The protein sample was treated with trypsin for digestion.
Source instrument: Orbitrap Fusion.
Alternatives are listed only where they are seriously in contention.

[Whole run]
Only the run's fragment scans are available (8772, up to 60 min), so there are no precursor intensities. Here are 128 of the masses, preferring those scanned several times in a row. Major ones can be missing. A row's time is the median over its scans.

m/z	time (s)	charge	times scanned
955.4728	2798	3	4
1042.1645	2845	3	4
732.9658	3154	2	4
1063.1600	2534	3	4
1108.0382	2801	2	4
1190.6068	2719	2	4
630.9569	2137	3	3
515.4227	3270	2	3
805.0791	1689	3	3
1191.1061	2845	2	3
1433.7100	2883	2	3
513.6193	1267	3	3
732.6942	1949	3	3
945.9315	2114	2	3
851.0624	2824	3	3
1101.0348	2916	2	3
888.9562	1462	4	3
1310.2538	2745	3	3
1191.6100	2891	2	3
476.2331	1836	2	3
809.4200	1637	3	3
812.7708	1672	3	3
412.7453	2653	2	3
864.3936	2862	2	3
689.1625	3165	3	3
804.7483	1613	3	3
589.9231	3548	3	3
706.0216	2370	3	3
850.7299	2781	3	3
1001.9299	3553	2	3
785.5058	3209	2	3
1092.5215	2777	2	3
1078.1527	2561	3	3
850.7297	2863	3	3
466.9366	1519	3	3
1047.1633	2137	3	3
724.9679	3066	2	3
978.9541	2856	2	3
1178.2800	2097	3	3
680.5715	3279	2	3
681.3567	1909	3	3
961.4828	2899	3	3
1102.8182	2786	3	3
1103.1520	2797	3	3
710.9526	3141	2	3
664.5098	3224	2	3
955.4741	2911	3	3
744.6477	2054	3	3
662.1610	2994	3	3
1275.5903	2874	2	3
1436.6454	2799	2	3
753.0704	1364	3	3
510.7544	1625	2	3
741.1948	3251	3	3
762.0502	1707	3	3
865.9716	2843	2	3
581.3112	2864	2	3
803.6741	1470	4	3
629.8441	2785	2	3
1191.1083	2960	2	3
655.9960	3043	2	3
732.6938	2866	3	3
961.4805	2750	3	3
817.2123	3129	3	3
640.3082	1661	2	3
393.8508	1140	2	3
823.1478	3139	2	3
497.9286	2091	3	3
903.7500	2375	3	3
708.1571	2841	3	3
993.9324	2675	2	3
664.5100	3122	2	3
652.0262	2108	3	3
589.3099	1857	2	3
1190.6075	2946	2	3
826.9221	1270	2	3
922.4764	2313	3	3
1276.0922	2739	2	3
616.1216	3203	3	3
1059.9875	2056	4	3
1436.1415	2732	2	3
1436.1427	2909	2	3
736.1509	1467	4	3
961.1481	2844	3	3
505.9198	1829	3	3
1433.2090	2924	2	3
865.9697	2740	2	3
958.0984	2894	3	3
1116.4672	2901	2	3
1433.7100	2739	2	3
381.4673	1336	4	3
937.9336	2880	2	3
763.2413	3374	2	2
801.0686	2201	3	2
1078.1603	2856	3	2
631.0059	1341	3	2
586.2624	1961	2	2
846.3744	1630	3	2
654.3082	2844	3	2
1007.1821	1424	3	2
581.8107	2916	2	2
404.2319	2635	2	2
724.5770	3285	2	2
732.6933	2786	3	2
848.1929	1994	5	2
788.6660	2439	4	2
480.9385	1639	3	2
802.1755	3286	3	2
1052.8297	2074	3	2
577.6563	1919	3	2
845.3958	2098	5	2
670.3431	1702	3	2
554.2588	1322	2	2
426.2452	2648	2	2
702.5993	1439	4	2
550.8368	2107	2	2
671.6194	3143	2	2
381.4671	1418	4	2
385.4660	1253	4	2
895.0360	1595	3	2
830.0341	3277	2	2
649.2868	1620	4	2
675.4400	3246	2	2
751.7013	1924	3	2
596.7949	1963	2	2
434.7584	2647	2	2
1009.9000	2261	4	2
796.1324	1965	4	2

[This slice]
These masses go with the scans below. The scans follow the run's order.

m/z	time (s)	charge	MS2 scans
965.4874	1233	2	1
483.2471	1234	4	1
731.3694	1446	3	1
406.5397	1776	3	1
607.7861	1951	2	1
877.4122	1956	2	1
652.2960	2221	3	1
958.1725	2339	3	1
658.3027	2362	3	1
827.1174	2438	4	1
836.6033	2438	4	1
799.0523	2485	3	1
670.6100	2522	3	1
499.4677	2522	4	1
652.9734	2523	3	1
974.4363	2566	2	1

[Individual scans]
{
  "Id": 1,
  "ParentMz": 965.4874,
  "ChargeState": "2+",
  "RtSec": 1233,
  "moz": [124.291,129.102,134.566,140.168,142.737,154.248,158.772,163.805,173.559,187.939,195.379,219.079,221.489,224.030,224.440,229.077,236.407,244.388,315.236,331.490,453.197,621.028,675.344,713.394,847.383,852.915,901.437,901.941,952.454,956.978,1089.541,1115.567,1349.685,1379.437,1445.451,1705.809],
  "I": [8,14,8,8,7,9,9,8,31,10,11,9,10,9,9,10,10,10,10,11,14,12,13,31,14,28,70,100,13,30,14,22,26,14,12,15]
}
Peaks accounted for:
| m/z | ion |
|---|---|
| 713.394 | y6 |
| 1115.567 | y9 |
| 1349.685 | y11 |
| 675.344 | y11^2+ |
| 852.915 | y14^2+ |
| 901.437 | y15^2+ |
| 952.454 | b8 |
| 956.978 | p-17^2+ |
| 453.197 | int(PPEE) |
| 901.941 | y15^2+ M+1 |
Putative peptide: KPPEEPHHHQPSKPER, 90%

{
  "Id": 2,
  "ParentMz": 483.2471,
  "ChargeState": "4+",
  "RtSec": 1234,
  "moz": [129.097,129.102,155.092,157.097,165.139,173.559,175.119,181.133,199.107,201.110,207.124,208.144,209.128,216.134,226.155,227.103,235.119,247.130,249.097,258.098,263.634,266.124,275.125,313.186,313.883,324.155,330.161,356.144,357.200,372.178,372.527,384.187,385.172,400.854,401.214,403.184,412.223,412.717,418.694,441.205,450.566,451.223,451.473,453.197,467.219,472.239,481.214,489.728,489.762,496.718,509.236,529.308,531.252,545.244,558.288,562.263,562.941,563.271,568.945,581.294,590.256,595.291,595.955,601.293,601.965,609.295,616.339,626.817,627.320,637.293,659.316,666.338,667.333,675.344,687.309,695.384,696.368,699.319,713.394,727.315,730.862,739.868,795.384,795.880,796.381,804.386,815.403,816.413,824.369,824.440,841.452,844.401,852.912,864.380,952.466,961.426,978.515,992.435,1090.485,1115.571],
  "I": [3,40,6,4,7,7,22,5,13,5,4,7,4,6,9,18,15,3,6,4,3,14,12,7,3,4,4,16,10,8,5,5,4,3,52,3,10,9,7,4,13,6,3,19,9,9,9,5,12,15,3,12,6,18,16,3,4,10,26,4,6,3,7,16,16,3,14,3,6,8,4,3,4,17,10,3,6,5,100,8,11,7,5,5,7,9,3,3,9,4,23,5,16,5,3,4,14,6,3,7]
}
The same neutral mass as scan 1, at another charge and at about the same time. Shared peaks include that scan's b8, y6, y9, y11^2+ and y14^2+.
Peaks accounted for:
| m/z | ion |
|---|---|
| 175.119 | y1 |
| 401.214 | y3 |
| 201.110 | y3^2+ |
| 529.308 | y4 |
| 616.339 | y5 |
| 713.394 | y6 |
| 357.200 | y6^2+ |
| 841.452 | y7 |
| 978.515 | y8 |
| 489.762 | y8^2+ |
| 1115.571 | y9 |
| 558.288 | y9^2+ |
| 372.527 | y9^3+ |
| 626.817 | y10^2+ |
| 675.344 | y11^2+ |
| 450.566 | y11^3+ |
| 739.868 | y12^2+ |
| 804.386 | y13^2+ |
| 852.912 | y14^2+ |
| 568.945 | y14^3+ |
| 601.293 | y15^3+ |
| 451.223 | y15^4+ |
| 226.155 | b2 |
| 581.294 | b5 |
| 815.403 | b7 |
| 952.466 | b8 |
| 609.295 | b10^2+ |
| 384.187 | y3-17 |
| 695.384 | y6-18 |
| 696.368 | y6-17 |
| 412.223 | y7-18^2+ |
| 412.717 | y7-17^2+ |
| 666.338 | y11-18^2+ |
| 730.862 | y12-18^2+ |
| 795.384 | y13-18^2+ |
| 795.880 | y13-17^2+ |
| 844.401 | y14-17^2+ |
| 208.144 | b2-18 |
| 209.128 | b2-17 |
| 199.107 | int(PE-28) |
| 207.124 | int(PH-28) |
| 216.134 | int(SK) |
| 227.103 | int(PE) |
| 235.119 | int(PH) |
| 247.130 | int(HH-28) |
| 266.124 | int(HQ) |
| 275.125 | int(HH) |
| 313.186 | int(PSK) |
| 324.155 | int(PPE) |
| 356.144 | int(PEE) |
| 372.178 | int(PHH) |
| 403.184 | int(HHQ) |
| 453.197 | int(PPEE) |
| 509.236 | int(PHHH) |
| 590.256 | int(PEEPH) |
| 637.293 | int(PHHHQ) |
| 687.309 | int(PPEEPH) |
| 727.315 | int(PEEPHH) |
| 451.473 | y15^4+ M+1 |
| 796.381 | y13-17^2+ M+1 |
Putative peptide: KPPEEPHHHQPSKPER, 99%

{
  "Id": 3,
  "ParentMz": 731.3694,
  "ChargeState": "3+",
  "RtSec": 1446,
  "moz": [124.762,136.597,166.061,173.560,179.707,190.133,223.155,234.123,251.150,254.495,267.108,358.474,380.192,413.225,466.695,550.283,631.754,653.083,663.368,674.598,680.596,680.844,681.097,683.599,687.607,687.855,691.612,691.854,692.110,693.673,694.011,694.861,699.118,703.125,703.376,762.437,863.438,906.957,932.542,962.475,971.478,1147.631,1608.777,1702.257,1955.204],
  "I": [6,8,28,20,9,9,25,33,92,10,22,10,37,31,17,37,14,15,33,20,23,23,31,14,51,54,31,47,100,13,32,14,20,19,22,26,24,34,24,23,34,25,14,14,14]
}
Peaks accounted for:
| m/z | ion |
|---|---|
| 413.225 | y3 |
| 550.283 | y4 |
| 663.368 | y5 |
| 762.437 | y6 |
| 932.542 | y8 |
| 1147.631 | y10 |
| 863.438 | y15^2+ |
| 906.957 | y16^2+ |
| 971.478 | y17^2+ |
| 693.673 | y18^3+ |
| 251.150 | b2 |
| 380.192 | b3 |
| 962.475 | y17-18^2+ |
| 223.155 | a2 |
| 694.011 | y18^3+ M+1 |
Putative peptide: LHESPSEHQSQGLVIHHTR, 99%

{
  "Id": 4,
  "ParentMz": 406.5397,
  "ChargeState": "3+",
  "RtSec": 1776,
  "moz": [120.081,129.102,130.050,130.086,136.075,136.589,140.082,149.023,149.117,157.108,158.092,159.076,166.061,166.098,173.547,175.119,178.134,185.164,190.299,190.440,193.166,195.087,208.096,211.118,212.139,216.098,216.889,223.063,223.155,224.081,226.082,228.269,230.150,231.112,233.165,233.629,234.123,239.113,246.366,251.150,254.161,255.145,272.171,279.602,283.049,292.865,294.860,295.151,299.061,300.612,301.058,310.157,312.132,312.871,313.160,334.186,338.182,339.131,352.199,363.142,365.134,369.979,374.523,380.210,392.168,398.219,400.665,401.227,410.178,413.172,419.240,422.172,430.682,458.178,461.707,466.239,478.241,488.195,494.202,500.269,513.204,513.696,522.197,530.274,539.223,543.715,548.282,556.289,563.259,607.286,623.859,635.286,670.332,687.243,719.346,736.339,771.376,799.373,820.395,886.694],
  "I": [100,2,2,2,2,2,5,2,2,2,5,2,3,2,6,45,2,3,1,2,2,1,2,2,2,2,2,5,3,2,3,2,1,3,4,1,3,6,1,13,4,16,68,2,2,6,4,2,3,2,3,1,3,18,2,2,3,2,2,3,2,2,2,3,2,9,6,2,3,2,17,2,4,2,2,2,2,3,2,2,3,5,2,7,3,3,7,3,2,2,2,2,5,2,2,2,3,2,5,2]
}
Peaks accounted for:
| m/z | ion |
|---|---|
| 175.119 | y1 |
| 272.171 | y2 |
| 136.589 | y2^2+ |
| 419.240 | y3 |
| 548.282 | y4 |
| 719.346 | y6 |
| 820.395 | y7 |
| 398.219 | b3 |
| 556.289 | b5 |
| 670.332 | b6 |
| 799.373 | b7 |
| 157.108 | y1-18 |
| 158.092 | y1-17 |
| 254.161 | y2-18 |
| 255.145 | y2-17 |
| 401.227 | y3-18 |
| 530.274 | y4-18 |
| 380.210 | b3-18 |
| 233.165 | a2 |
| 771.376 | a7 |
| 159.076 | int(TG) |
| 211.118 | int(HT-28) |
| 223.155 | int(LH-28) |
| 239.113 | int(HT) |
| 251.150 | int(LH) |
| 334.186 | int(LHT-18) |
| 352.199 | int(LHT) |
| 410.178 | int(HTGN) |
| 120.081 | imm F |
Putative peptide: FLHTGNEFPR, 99%

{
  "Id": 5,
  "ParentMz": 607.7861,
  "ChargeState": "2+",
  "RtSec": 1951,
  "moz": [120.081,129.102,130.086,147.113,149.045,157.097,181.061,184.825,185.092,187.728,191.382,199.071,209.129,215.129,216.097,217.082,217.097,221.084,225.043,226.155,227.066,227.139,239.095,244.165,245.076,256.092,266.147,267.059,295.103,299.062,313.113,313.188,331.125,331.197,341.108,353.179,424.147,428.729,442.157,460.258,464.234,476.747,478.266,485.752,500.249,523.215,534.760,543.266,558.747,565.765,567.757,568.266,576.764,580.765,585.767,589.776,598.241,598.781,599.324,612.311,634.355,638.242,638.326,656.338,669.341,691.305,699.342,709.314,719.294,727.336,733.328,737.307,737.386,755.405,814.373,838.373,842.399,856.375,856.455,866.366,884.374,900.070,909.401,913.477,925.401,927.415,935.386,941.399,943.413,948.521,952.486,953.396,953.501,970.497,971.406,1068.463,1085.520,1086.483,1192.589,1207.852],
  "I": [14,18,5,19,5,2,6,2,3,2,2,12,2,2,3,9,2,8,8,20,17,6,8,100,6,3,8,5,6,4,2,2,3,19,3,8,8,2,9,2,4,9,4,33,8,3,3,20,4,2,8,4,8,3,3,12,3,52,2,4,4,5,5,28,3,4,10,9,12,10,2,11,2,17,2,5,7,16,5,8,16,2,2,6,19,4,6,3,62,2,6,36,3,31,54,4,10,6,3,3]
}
Peaks accounted for: no ion series assigned
Putative peptide: no reliable match

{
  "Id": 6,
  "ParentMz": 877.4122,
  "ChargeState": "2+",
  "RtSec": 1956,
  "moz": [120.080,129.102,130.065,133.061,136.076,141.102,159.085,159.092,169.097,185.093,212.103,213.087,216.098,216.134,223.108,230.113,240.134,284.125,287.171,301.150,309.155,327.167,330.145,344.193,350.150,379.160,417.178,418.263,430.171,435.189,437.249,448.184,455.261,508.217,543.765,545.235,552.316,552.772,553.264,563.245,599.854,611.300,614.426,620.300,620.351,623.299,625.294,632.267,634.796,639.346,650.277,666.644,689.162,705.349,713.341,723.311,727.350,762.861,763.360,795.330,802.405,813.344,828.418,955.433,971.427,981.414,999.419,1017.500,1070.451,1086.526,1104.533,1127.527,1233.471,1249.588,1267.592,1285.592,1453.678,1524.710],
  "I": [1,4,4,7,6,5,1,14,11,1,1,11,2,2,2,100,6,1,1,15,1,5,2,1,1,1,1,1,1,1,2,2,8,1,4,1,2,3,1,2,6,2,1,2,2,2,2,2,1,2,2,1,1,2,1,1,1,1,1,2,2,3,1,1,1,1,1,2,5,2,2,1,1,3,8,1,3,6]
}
Peaks accounted for:
| m/z | ion |
|---|---|
| 133.061 | y1 |
| 230.113 | y2 |
| 301.150 | y3 |
| 169.097 | b2 |
| 240.134 | b3 |
| 327.167 | b4 |
| 455.261 | b5 |
| 552.316 | b6 |
| 639.346 | b7 |
| 802.405 | b8 |
| 1017.500 | b10 |
| 1104.533 | b11 |
| 552.772 | b11^2+ |
| 1267.592 | b12 |
| 1453.678 | b13 |
| 1524.710 | b14 |
| 762.861 | b14^2+ |
| 212.103 | y2-18 |
| 213.087 | y2-17 |
| 284.125 | y3-17 |
| 309.155 | b4-18 |
| 437.249 | b5-18 |
| 1086.526 | b11-18 |
| 543.765 | b11-18^2+ |
| 1249.588 | b12-18 |
| 625.294 | b12-18^2+ |
| 141.102 | a2 |
| 185.093 | int(PS) |
| 216.098 | int(SQ) |
| 216.134 | int(SK) |
| 287.171 | int(ASK) |
| 350.150 | int(YW) |
| 379.160 | int(YSQ) |
| 435.189 | int(PSYS) |
| 508.217 | int(SYWA) |
| 563.245 | int(PSYSQ) |
| 650.277 | int(PSYSQS) |
| 136.076 | imm Y |
| 159.092 | imm W |
| 763.360 | b14^2+ M+1 |
Putative peptide: PAASKPSYSQSYWAPN, 99%

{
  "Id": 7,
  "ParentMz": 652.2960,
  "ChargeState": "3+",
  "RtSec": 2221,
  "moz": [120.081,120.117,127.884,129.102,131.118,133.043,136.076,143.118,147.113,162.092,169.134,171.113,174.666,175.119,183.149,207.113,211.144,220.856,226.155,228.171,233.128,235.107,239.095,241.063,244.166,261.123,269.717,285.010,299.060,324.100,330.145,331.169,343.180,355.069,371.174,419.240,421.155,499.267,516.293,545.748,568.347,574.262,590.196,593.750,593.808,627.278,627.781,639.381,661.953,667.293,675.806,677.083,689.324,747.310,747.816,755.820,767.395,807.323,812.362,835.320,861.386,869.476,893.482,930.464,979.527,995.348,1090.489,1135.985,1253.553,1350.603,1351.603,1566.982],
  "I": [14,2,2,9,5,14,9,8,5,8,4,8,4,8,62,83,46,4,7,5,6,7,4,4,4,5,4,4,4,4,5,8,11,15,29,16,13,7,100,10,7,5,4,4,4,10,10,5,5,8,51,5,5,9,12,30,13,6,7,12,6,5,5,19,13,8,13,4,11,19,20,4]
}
Peaks accounted for:
| m/z | ion |
|---|---|
| 175.119 | y1 |
| 419.240 | y3 |
| 516.293 | y4 |
| 767.395 | y6 |
| 930.464 | y7 |
| 1090.489 | y8 |
| 545.748 | y8^2+ |
| 1253.553 | y9 |
| 627.278 | y9^2+ |
| 1350.603 | y10 |
| 675.806 | y10^2+ |
| 755.820 | y11^2+ |
| 812.362 | y12^2+ |
| 574.262 | y13^3+ |
| 235.107 | b2 |
| 499.267 | y4-17 |
| 667.293 | y10-17^2+ |
| 747.310 | y11-17^2+ |
| 207.113 | a2 |
| 183.149 | int(PL-28) |
| 211.144 | int(PL) |
| 233.128 | int(PY-28) |
| 261.123 | int(PY) |
| 324.100 | int(YC[Carbamidomethyl]) |
| 371.174 | int(PLC[Carbamidomethyl]) |
| 421.155 | int(C[Carbamidomethyl]PY) |
| 835.320 | int(PYC[Carbamidomethyl]YNH) |
| 120.081 | imm F |
| 133.043 | imm C(cam) |
| 136.076 | imm Y |
| 627.781 | y9^2+ M+1 |
| 747.816 | y11-17^2+ M+1 |
| 1351.603 | y10 M+1 |
Putative peptide: SFPLC[Carbamidomethyl]PYC[Carbamidomethyl]YNHPPFR, 99%

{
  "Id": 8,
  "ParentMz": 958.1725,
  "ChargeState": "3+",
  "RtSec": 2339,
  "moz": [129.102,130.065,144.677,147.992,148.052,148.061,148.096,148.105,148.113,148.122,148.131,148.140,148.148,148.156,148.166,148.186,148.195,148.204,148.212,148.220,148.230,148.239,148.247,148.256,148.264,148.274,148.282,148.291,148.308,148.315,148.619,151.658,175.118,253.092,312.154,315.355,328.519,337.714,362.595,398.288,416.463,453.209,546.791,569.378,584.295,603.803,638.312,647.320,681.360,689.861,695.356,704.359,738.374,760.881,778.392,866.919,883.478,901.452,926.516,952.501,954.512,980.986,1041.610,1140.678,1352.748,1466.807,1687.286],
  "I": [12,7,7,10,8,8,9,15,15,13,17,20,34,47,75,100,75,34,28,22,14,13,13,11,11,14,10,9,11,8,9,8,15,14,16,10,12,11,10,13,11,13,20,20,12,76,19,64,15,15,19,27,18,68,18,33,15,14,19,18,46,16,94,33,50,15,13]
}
Peaks accounted for:
| m/z | ion |
|---|---|
| 175.118 | y1 |
| 569.378 | y5 |
| 1041.610 | y9 |
| 1140.678 | y10 |
| 1352.748 | y12 |
| 1466.807 | y13 |
| 883.478 | b11 |
| 954.512 | b12 |
| 603.803 | b14^2+ |
| 647.320 | b15^2+ |
| 760.881 | b17^2+ |
| 866.919 | b19^2+ |
| 638.312 | b15-18^2+ |
| 926.516 | a12 |
| 952.501 | p-17^3+ |
| 312.154 | int(PDV) |
| 453.209 | int(HDSL) |
Putative peptide: TGR[Methyl]GGLAGGAAAHDSLNPDVPEFVPLALR, 35%

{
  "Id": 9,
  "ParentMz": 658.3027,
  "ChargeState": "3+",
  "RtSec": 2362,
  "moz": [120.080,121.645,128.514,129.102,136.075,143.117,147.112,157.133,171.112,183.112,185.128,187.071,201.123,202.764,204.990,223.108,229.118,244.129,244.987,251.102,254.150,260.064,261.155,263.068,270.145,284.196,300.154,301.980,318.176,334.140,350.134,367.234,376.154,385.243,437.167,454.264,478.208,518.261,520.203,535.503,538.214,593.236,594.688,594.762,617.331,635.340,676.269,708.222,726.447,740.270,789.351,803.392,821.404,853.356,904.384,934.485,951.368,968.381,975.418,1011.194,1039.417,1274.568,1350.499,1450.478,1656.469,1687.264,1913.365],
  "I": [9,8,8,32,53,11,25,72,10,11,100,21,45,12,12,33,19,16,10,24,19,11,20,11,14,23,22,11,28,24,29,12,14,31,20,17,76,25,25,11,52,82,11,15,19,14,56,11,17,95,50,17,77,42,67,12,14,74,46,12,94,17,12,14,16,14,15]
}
Peaks accounted for:
| m/z | ion |
|---|---|
| 147.112 | y1 |
| 261.155 | y2 |
| 318.176 | y3 |
| 478.208 | y4 |
| 593.236 | y5 |
| 740.270 | y6 |
| 853.356 | y7 |
| 968.381 | y8 |
| 1039.417 | y9 |
| 185.128 | b2 |
| 284.196 | b3 |
| 385.243 | b4 |
| 635.340 | b6 |
| 821.404 | b8 |
| 934.485 | b9 |
| 129.102 | y1-18 |
| 244.129 | y2-17 |
| 676.269 | y6-64 |
| 789.351 | y7-64 |
| 904.384 | y8-64 |
| 975.418 | y9-64 |
| 1274.568 | y12-64 |
| 367.234 | b4-18 |
| 454.264 | b5-18 |
| 617.331 | b6-18 |
| 803.392 | b8-18 |
| 157.133 | a2 |
| 143.117 | int(AV-28) |
| 171.112 | int(AV) |
| 183.112 | int(VT-18) |
| 187.071 | int(AD) |
| 201.123 | int(VT) |
| 223.108 | int(SY-28) |
| 229.118 | int(DI) |
| 251.102 | int(SY) |
| 263.068 | int(M[Oxidation]D) |
| 300.154 | int(ADI) |
| 350.134 | int(YAD) |
| 376.154 | int(DLM[Oxidation]) |
| 437.167 | int(SYAD) |
| 136.075 | imm Y |
Putative peptide: LAVTSYADIADLM[Oxidation]DC[Carbamidomethyl]GNK, 99%

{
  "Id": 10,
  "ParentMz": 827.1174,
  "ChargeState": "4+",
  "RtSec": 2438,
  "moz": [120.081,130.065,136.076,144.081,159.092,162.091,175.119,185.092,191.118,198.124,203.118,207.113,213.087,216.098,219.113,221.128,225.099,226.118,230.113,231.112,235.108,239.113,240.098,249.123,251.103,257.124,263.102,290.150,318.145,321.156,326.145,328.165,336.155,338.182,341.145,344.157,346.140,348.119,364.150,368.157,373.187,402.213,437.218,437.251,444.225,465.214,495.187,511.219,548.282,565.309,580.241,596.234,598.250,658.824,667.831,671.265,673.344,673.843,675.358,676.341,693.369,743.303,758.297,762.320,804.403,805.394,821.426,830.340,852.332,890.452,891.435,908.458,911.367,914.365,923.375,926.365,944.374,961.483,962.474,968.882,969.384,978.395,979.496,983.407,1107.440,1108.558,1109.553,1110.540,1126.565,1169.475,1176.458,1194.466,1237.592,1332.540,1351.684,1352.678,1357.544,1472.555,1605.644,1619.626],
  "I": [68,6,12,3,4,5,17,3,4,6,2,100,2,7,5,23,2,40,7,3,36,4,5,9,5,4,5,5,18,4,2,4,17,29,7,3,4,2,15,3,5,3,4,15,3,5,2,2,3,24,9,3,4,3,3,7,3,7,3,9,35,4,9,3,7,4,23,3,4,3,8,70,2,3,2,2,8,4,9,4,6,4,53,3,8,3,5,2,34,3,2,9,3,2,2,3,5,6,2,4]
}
Peaks accounted for:
| m/z | ion |
|---|---|
| 175.119 | y1 |
| 338.182 | y2 |
| 437.251 | y3 |
| 565.309 | y4 |
| 693.369 | y5 |
| 821.426 | y6 |
| 908.458 | y7 |
| 979.496 | y8 |
| 1126.565 | y9 |
| 1351.684 | y11 |
| 676.341 | y11^2+ |
| 235.108 | b2 |
| 336.155 | b3 |
| 598.250 | b5 |
| 321.156 | y2-17 |
| 548.282 | y4-17 |
| 804.403 | y6-17 |
| 890.452 | y7-18 |
| 891.435 | y7-17 |
| 961.483 | y8-18 |
| 962.474 | y8-17 |
| 1108.558 | y9-18 |
| 1237.592 | y10-17 |
| 667.831 | y11-17^2+ |
| 318.145 | b3-18 |
| 465.214 | b4-18 |
| 580.241 | b5-18 |
| 743.303 | b6-18 |
| 830.340 | b7-18 |
| 911.367 | b15-18^2+ |
| 968.882 | b16-18^2+ |
| 207.113 | a2 |
| 185.092 | int(DP-28) |
| 191.118 | int(FA-28) |
| 198.124 | int(PQ-28) |
| 213.087 | int(DP) |
| 216.098 | int(SQ) |
| 219.113 | int(FA) |
| 221.128 | int(FT-28) |
| 225.099 | int(SH) |
| 226.118 | int(PQ) |
| 231.112 | int(FT-18) |
| 239.113 | int(HT) |
| 249.123 | int(FT) |
| 251.103 | int(YS) |
| 257.124 | int(QQ) |
| 263.102 | int(FD) |
| 326.145 | int(SHT) |
| 341.145 | int(DPQ) |
| 344.157 | int(SQQ) |
| 346.140 | int(TFD-18) |
| 364.150 | int(TFD) |
| 373.187 | int(PQF) |
| 444.225 | int(PQFA) |
| 511.219 | int(FTFD) |
| 120.081 | imm F |
| 136.076 | imm Y |
| 159.092 | imm W |
| 969.384 | b16-18^2+ M+1 |
| 1352.678 | y11 M+1 |
Putative peptide: SFTFDYSYWSHTSTEDPQFASQQQVYR, 99%

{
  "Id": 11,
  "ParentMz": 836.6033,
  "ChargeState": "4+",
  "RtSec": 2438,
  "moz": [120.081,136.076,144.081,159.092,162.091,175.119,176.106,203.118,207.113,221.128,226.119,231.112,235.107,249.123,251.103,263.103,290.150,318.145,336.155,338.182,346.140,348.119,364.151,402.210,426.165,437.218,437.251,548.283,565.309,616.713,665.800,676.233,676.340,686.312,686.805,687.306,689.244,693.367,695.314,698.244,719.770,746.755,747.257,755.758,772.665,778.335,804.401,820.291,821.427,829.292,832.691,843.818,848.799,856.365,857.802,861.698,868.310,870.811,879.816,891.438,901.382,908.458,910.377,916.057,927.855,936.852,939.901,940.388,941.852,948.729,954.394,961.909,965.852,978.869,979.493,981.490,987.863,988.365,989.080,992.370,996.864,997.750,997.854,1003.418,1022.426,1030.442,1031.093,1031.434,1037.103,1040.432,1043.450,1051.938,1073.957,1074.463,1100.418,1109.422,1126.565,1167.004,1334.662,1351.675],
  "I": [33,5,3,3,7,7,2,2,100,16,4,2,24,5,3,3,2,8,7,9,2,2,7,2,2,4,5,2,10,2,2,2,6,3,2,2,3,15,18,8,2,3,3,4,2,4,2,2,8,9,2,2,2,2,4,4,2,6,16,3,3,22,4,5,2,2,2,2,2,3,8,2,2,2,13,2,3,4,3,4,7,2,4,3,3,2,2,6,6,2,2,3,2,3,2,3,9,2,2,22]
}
Against scan 10, the neutral mass is about 37.94 Da heavier. Shared peaks include scan 10's y4, y5, y6, y7, y8, y9, y11 and y11^2+.
Peaks accounted for:
| m/z | ion |
|---|---|
| 175.119 | y1 |
| 338.182 | y2 |
| 437.251 | y3 |
| 565.309 | y4 |
| 693.367 | y5 |
| 821.427 | y6 |
| 908.458 | y7 |
| 979.493 | y8 |
| 1126.565 | y9 |
| 1351.675 | y11 |
| 676.340 | y11^2+ |
| 961.909 | y16^2+ |
| 1030.442 | y17^2+ |
| 1073.957 | y18^2+ |
| 1167.004 | y19^2+ |
| 778.335 | y19^3+ |
| 832.691 | y20^3+ |
| 861.698 | y21^3+ |
| 916.057 | y22^3+ |
| 954.394 | y23^3+ |
| 1003.418 | y24^3+ |
| 1037.103 | y25^3+ |
| 235.107 | b2 |
| 336.155 | b3 |
| 996.864 | b16^2+ |
| 1109.422 | b18^2+ |
| 548.283 | y4-17 |
| 804.401 | y6-17 |
| 891.438 | y7-17 |
| 318.145 | b3-18 |
| 987.863 | b16-18^2+ |
| 1100.418 | b18-18^2+ |
| 207.113 | a2 |
| 221.128 | int(FT-28) |
| 226.119 | int(PQ) |
| 231.112 | int(FT-18) |
| 249.123 | int(FT) |
| 251.103 | int(YS) |
| 263.103 | int(FD) |
| 346.140 | int(TFD-18) |
| 364.151 | int(TFD) |
| 426.165 | int(FDY) |
| 120.081 | imm F |
| 136.076 | imm Y |
| 159.092 | imm W |
| 988.365 | b16-18^2+ M+1 |
| 1074.463 | y18^2+ M+1 |
Putative peptide: SFTFDYSYWSHTSTEDPQFASQQQVYR with a calcium ion in place of two protons (+37.947 Da); the site is not settled, 90%

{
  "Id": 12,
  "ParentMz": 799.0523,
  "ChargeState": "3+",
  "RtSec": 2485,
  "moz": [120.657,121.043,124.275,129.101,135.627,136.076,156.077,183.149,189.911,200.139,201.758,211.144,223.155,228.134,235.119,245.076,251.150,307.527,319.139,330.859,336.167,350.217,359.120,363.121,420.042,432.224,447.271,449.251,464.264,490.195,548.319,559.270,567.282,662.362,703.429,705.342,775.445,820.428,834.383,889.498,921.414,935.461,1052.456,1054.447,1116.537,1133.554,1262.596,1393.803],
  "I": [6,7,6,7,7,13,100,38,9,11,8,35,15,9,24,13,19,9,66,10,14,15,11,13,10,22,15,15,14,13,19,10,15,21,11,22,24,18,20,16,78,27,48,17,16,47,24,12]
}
Peaks accounted for:
| m/z | ion |
|---|---|
| 156.077 | y1 |
| 319.139 | y2 |
| 432.224 | y3 |
| 705.342 | y5 |
| 834.383 | y6 |
| 921.414 | y7 |
| 1052.456 | y8 |
| 1262.596 | y10 |
| 336.167 | b3 |
| 449.251 | b4 |
| 548.319 | b5 |
| 662.362 | b6 |
| 775.445 | b7 |
| 889.498 | b8 |
| 1133.554 | b10 |
| 567.282 | b10^2+ |
| 1116.537 | b10-17 |
| 183.149 | int(PL-28) |
| 200.139 | int(NL-28) |
| 211.144 | int(PL) |
| 223.155 | int(HL-28) |
| 228.134 | int(NL) |
| 235.119 | int(PH) |
| 245.076 | int(ED) |
| 251.150 | int(HL) |
| 350.217 | int(HLV) |
| 359.120 | int(NED) |
| 447.271 | int(PHLV) |
| 464.264 | int(HLVN) |
| 490.195 | int(SEC[Carbamidomethyl]L) |
| 136.076 | imm Y |
Putative peptide: TPHLVNLNEDPLMSEC[Carbamidomethyl]LLYH, 99%

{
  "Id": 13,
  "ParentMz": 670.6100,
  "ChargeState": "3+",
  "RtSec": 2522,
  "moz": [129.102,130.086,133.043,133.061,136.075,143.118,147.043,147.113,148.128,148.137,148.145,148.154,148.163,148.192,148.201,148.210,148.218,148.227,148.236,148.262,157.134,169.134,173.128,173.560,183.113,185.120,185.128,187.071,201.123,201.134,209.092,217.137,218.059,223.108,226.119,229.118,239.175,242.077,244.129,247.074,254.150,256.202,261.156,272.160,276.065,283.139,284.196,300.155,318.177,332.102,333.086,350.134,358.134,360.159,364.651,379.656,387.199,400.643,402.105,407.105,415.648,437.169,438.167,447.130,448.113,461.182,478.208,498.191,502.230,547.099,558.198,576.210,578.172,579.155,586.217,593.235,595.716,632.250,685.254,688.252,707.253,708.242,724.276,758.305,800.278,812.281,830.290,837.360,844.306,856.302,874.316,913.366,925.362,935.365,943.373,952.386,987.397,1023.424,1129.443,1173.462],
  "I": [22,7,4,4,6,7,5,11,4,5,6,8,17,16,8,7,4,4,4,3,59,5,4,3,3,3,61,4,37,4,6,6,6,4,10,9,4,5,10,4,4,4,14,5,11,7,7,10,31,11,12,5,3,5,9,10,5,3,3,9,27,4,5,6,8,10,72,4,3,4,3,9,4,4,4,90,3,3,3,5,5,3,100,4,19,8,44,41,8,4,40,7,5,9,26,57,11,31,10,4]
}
Against scan 9, the neutral mass is about 36.92 Da heavier. The peaks in common include that scan's b2, b3, y1, y2, y3, y4 and y5.
Peaks accounted for:
| m/z | ion |
|---|---|
| 147.113 | y1 |
| 261.156 | y2 |
| 318.177 | y3 |
| 478.208 | y4 |
| 593.235 | y5 |
| 724.276 | y6 |
| 837.360 | y7 |
| 952.386 | y8 |
| 1023.424 | y9 |
| 688.252 | y12^2+ |
| 185.128 | b2 |
| 284.196 | b3 |
| 874.316 | b8 |
| 987.397 | b9 |
| 1173.462 | b11 |
| 129.102 | y1-18 |
| 130.086 | y1-17 |
| 244.129 | y2-17 |
| 461.182 | y4-17 |
| 576.210 | y5-17 |
| 707.253 | y6-17 |
| 935.365 | y8-17 |
| 856.302 | b8-18 |
| 157.134 | a2 |
| 256.202 | a3 |
| 173.128 | int(VT-28) |
| 183.113 | int(VT-18) |
| 187.071 | int(AD) |
| 201.123 | int(VT) |
| 218.059 | int(C[Carbamidomethyl]G) |
| 229.118 | int(DL) |
| 247.074 | int(MD) |
| 254.150 | int(AVT-18) |
| 272.160 | int(AVT) |
| 276.065 | int(DC[Carbamidomethyl]) |
| 300.155 | int(IAD) |
| 332.102 | int(C[Carbamidomethyl]GN) |
| 333.086 | int(DC[Carbamidomethyl]G) |
| 360.159 | int(DLM) |
| 407.105 | int(MDC[Carbamidomethyl]) |
| 447.130 | int(DC[Carbamidomethyl]GN) |
| 133.043 | imm C(cam) |
| 136.075 | imm Y |
Putative peptide: LAVTSYADIADLMDC[Carbamidomethyl]GNK with an iron(III) ion in place of three protons (+52.911 Da); the site is not settled, 90%

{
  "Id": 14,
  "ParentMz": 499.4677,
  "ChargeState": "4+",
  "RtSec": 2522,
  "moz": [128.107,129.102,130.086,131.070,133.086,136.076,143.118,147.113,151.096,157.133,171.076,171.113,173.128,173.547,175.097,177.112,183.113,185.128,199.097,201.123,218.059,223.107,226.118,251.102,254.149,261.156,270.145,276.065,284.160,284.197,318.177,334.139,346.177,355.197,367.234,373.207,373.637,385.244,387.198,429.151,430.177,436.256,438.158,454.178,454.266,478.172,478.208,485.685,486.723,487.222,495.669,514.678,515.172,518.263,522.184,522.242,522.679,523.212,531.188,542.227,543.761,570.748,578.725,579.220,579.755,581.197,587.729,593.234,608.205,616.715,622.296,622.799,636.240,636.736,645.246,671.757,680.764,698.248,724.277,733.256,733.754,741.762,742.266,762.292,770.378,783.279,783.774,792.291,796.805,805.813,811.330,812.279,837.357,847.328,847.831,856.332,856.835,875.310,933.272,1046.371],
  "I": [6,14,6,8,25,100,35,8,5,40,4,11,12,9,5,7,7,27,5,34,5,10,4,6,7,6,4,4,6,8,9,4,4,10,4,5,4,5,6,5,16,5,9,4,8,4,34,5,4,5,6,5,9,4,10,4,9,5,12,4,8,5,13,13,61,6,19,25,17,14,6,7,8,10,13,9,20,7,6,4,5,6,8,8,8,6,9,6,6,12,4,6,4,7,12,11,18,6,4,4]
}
Relative to scan 13, this peptide measures about 14.97 Da lighter. Shared peaks include that scan's b3, y1, y2, y3, y4, y5, y6 and y7. Shifted by that mass, divided by the ion's charge: scan 13's y12^2+ to 680.764.
Peaks accounted for:
| m/z | ion |
|---|---|
| 147.113 | y1 |
| 261.156 | y2 |
| 318.177 | y3 |
| 478.208 | y4 |
| 593.234 | y5 |
| 724.277 | y6 |
| 837.357 | y7 |
| 495.669 | y8^2+ |
| 531.188 | y9^2+ |
| 587.729 | y10^2+ |
| 645.246 | y11^2+ |
| 680.764 | y12^2+ |
| 762.292 | y13^2+ |
| 805.813 | y14^2+ |
| 856.332 | y15^2+ |
| 185.128 | b2 |
| 284.197 | b3 |
| 385.244 | b4 |
| 129.102 | y1-18 |
| 130.086 | y1-17 |
| 522.184 | y9-18^2+ |
| 522.679 | y9-17^2+ |
| 578.725 | y10-18^2+ |
| 579.220 | y10-17^2+ |
| 636.240 | y11-18^2+ |
| 636.736 | y11-17^2+ |
| 671.757 | y12-18^2+ |
| 796.805 | y14-18^2+ |
| 847.328 | y15-18^2+ |
| 367.234 | b4-18 |
| 454.266 | b5-18 |
| 157.133 | a2 |
| 143.118 | int(AV-28) |
| 171.113 | int(AV) |
| 173.128 | int(VT-28) |
| 183.113 | int(VT-18) |
| 201.123 | int(VT) |
| 218.059 | int(C[Carbamidomethyl]G) |
| 223.107 | int(SY-28) |
| 251.102 | int(SY) |
| 276.065 | int(DC[Carbamidomethyl]) |
| 136.076 | imm Y |
| 847.831 | y15-18^2+ M+1 |
| 856.835 | y15^2+ M+1 |
Putative peptide: LAVTSYADIADLMDC[Carbamidomethyl]GNK, carrying a calcium ion in place of two protons (+37.947 Da) at an undetermined site, 90%

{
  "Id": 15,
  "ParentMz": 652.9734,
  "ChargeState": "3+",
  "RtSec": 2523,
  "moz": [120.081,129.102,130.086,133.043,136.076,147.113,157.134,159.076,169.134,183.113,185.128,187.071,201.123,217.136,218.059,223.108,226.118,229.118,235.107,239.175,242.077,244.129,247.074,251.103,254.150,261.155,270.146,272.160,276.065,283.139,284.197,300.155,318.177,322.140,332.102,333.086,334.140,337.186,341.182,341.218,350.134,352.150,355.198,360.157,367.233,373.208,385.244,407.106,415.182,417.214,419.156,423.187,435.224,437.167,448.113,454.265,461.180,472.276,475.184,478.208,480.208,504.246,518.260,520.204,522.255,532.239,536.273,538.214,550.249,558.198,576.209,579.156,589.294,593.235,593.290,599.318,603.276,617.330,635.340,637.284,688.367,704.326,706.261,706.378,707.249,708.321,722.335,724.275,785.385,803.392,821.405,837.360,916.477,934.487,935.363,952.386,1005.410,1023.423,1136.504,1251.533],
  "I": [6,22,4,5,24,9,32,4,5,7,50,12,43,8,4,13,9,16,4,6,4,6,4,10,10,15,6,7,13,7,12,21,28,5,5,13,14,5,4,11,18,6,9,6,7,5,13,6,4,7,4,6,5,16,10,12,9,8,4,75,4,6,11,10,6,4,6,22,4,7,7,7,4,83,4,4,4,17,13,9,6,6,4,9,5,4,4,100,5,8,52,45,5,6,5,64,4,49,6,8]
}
Relative to scan 9, the neutral mass is about 15.99 Da lighter. Shared peaks include that scan's b6, b8, b9, y1, y2, y3, y4 and y5. Moved by the same mass: that scan's y6 to 724.275, y7 to 837.360, y8 to 952.386, y9 to 1023.423.
Peaks accounted for:
| m/z | ion |
|---|---|
| 147.113 | y1 |
| 261.155 | y2 |
| 318.177 | y3 |
| 478.208 | y4 |
| 593.235 | y5 |
| 724.275 | y6 |
| 837.360 | y7 |
| 952.386 | y8 |
| 1023.423 | y9 |
| 1136.504 | y10 |
| 1251.533 | y11 |
| 185.128 | b2 |
| 284.197 | b3 |
| 385.244 | b4 |
| 472.276 | b5 |
| 635.340 | b6 |
| 706.378 | b7 |
| 821.405 | b8 |
| 934.487 | b9 |
| 129.102 | y1-18 |
| 130.086 | y1-17 |
| 244.129 | y2-17 |
| 461.180 | y4-17 |
| 576.209 | y5-17 |
| 706.261 | y6-18 |
| 707.249 | y6-17 |
| 935.363 | y8-17 |
| 1005.410 | y9-18 |
| 367.233 | b4-18 |
| 454.265 | b5-18 |
| 617.330 | b6-18 |
| 688.367 | b7-18 |
| 803.392 | b8-18 |
| 916.477 | b9-18 |
| 157.134 | a2 |
| 159.076 | int(AD-28) |
| 183.113 | int(VT-18) |
| 187.071 | int(AD) |
| 201.123 | int(VT) |
| 218.059 | int(C[Carbamidomethyl]G) |
| 223.108 | int(SY-28) |
| 229.118 | int(DI) |
| 235.107 | int(YA) |
| 247.074 | int(MD) |
| 251.103 | int(SY) |
| 254.150 | int(AVT-18) |
| 272.160 | int(AVT) |
| 276.065 | int(DC[Carbamidomethyl]) |
| 300.155 | int(ADI) |
| 322.140 | int(SYA) |
| 332.102 | int(C[Carbamidomethyl]GN) |
| 333.086 | int(DC[Carbamidomethyl]G) |
| 334.140 | int(TSY-18) |
| 350.134 | int(YAD) |
| 352.150 | int(TSY) |
| 360.157 | int(DLM) |
| 407.106 | int(MDC[Carbamidomethyl]) |
| 415.182 | int(DIAD) |
| 423.187 | int(TSYA) |
| 437.167 | int(SYAD) |
| 475.184 | int(DLMD) |
| 133.043 | imm C(cam) |
| 136.076 | imm Y |
Putative peptide: LAVTSYADIADLMDC[Carbamidomethyl]GNK, 99%

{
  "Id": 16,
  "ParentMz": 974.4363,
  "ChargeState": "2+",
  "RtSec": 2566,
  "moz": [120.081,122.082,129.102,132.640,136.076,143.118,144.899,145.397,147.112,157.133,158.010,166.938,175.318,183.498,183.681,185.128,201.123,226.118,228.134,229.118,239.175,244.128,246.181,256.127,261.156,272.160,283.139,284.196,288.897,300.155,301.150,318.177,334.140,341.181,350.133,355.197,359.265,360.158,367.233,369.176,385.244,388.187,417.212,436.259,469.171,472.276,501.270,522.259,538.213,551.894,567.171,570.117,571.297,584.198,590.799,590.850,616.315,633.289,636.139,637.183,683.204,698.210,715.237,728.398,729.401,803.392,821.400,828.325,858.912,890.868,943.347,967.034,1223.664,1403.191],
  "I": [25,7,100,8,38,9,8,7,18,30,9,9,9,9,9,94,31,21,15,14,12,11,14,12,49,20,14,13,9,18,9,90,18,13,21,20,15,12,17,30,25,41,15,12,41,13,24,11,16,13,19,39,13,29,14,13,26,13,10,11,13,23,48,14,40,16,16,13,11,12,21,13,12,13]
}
Compared with scan 15, this peptide measures about 9.04 Da lighter. The peaks in common include that scan's b2, b3, b4, b5, b8, y1, y2 and y3. Shifted by that mass: scan 15's y4 to 469.171, y5 to 584.198, y6 to 715.237, y7 to 828.325, y8 to 943.347.
Peaks accounted for:
| m/z | ion |
|---|---|
| 147.112 | y1 |
| 261.156 | y2 |
| 318.177 | y3 |
| 469.171 | y4 |
| 584.198 | y5 |
| 715.237 | y6 |
| 828.325 | y7 |
| 943.347 | y8 |
| 185.128 | b2 |
| 284.196 | b3 |
| 385.244 | b4 |
| 472.276 | b5 |
| 821.400 | b8 |
| 129.102 | y1-18 |
| 244.128 | y2-17 |
| 301.150 | y3-17 |
| 567.171 | y5-17 |
| 698.210 | y6-17 |
| 367.233 | b4-18 |
| 803.392 | b8-18 |
| 157.133 | a2 |
| 201.123 | int(VT) |
| 229.118 | int(DI) |
| 272.160 | int(AVT) |
| 300.155 | int(ADI) |
| 350.133 | int(YAD) |
| 360.158 | int(DLM) |
| 136.076 | imm Y |
Putative peptide: LAVTSYADIADLMDC[Trioxidation]GNK, 90%

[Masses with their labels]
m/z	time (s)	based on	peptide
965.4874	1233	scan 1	KPPEEPHHHQPSKPER
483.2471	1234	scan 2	KPPEEPHHHQPSKPER
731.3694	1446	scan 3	LHESPSEHQSQGLVIHHTR
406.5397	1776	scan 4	FLHTGNEFPR
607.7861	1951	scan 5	no label
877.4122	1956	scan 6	PAASKPSYSQSYWAPN
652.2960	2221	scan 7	SFPLC[Carbamidomethyl]PYC[Carbamidomethyl]YNHPPFR
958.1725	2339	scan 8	TGR[Methyl]GGLAGGAAAHDSLNPDVPEFVPLALR (only a guess)
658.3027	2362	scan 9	LAVTSYADIADLM[Oxidation]DC[Carbamidomethyl]GNK
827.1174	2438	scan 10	SFTFDYSYWSHTSTEDPQFASQQQVYR
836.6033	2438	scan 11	SFTFDYSYWSHTSTEDPQFASQQQVYR, carrying a calcium ion in place of two protons (+37.947 Da) at an undetermined site
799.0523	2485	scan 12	TPHLVNLNEDPLMSEC[Carbamidomethyl]LLYH
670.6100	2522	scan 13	LAVTSYADIADLMDC[Carbamidomethyl]GNK and an iron(III) ion in place of three protons (+52.911 Da), position not fixed by the fragments
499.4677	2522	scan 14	LAVTSYADIADLMDC[Carbamidomethyl]GNK with a calcium ion in place of two protons (+37.947 Da); the site is not settled
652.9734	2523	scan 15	LAVTSYADIADLMDC[Carbamidomethyl]GNK
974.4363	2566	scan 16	LAVTSYADIADLMDC[Trioxidation]GNK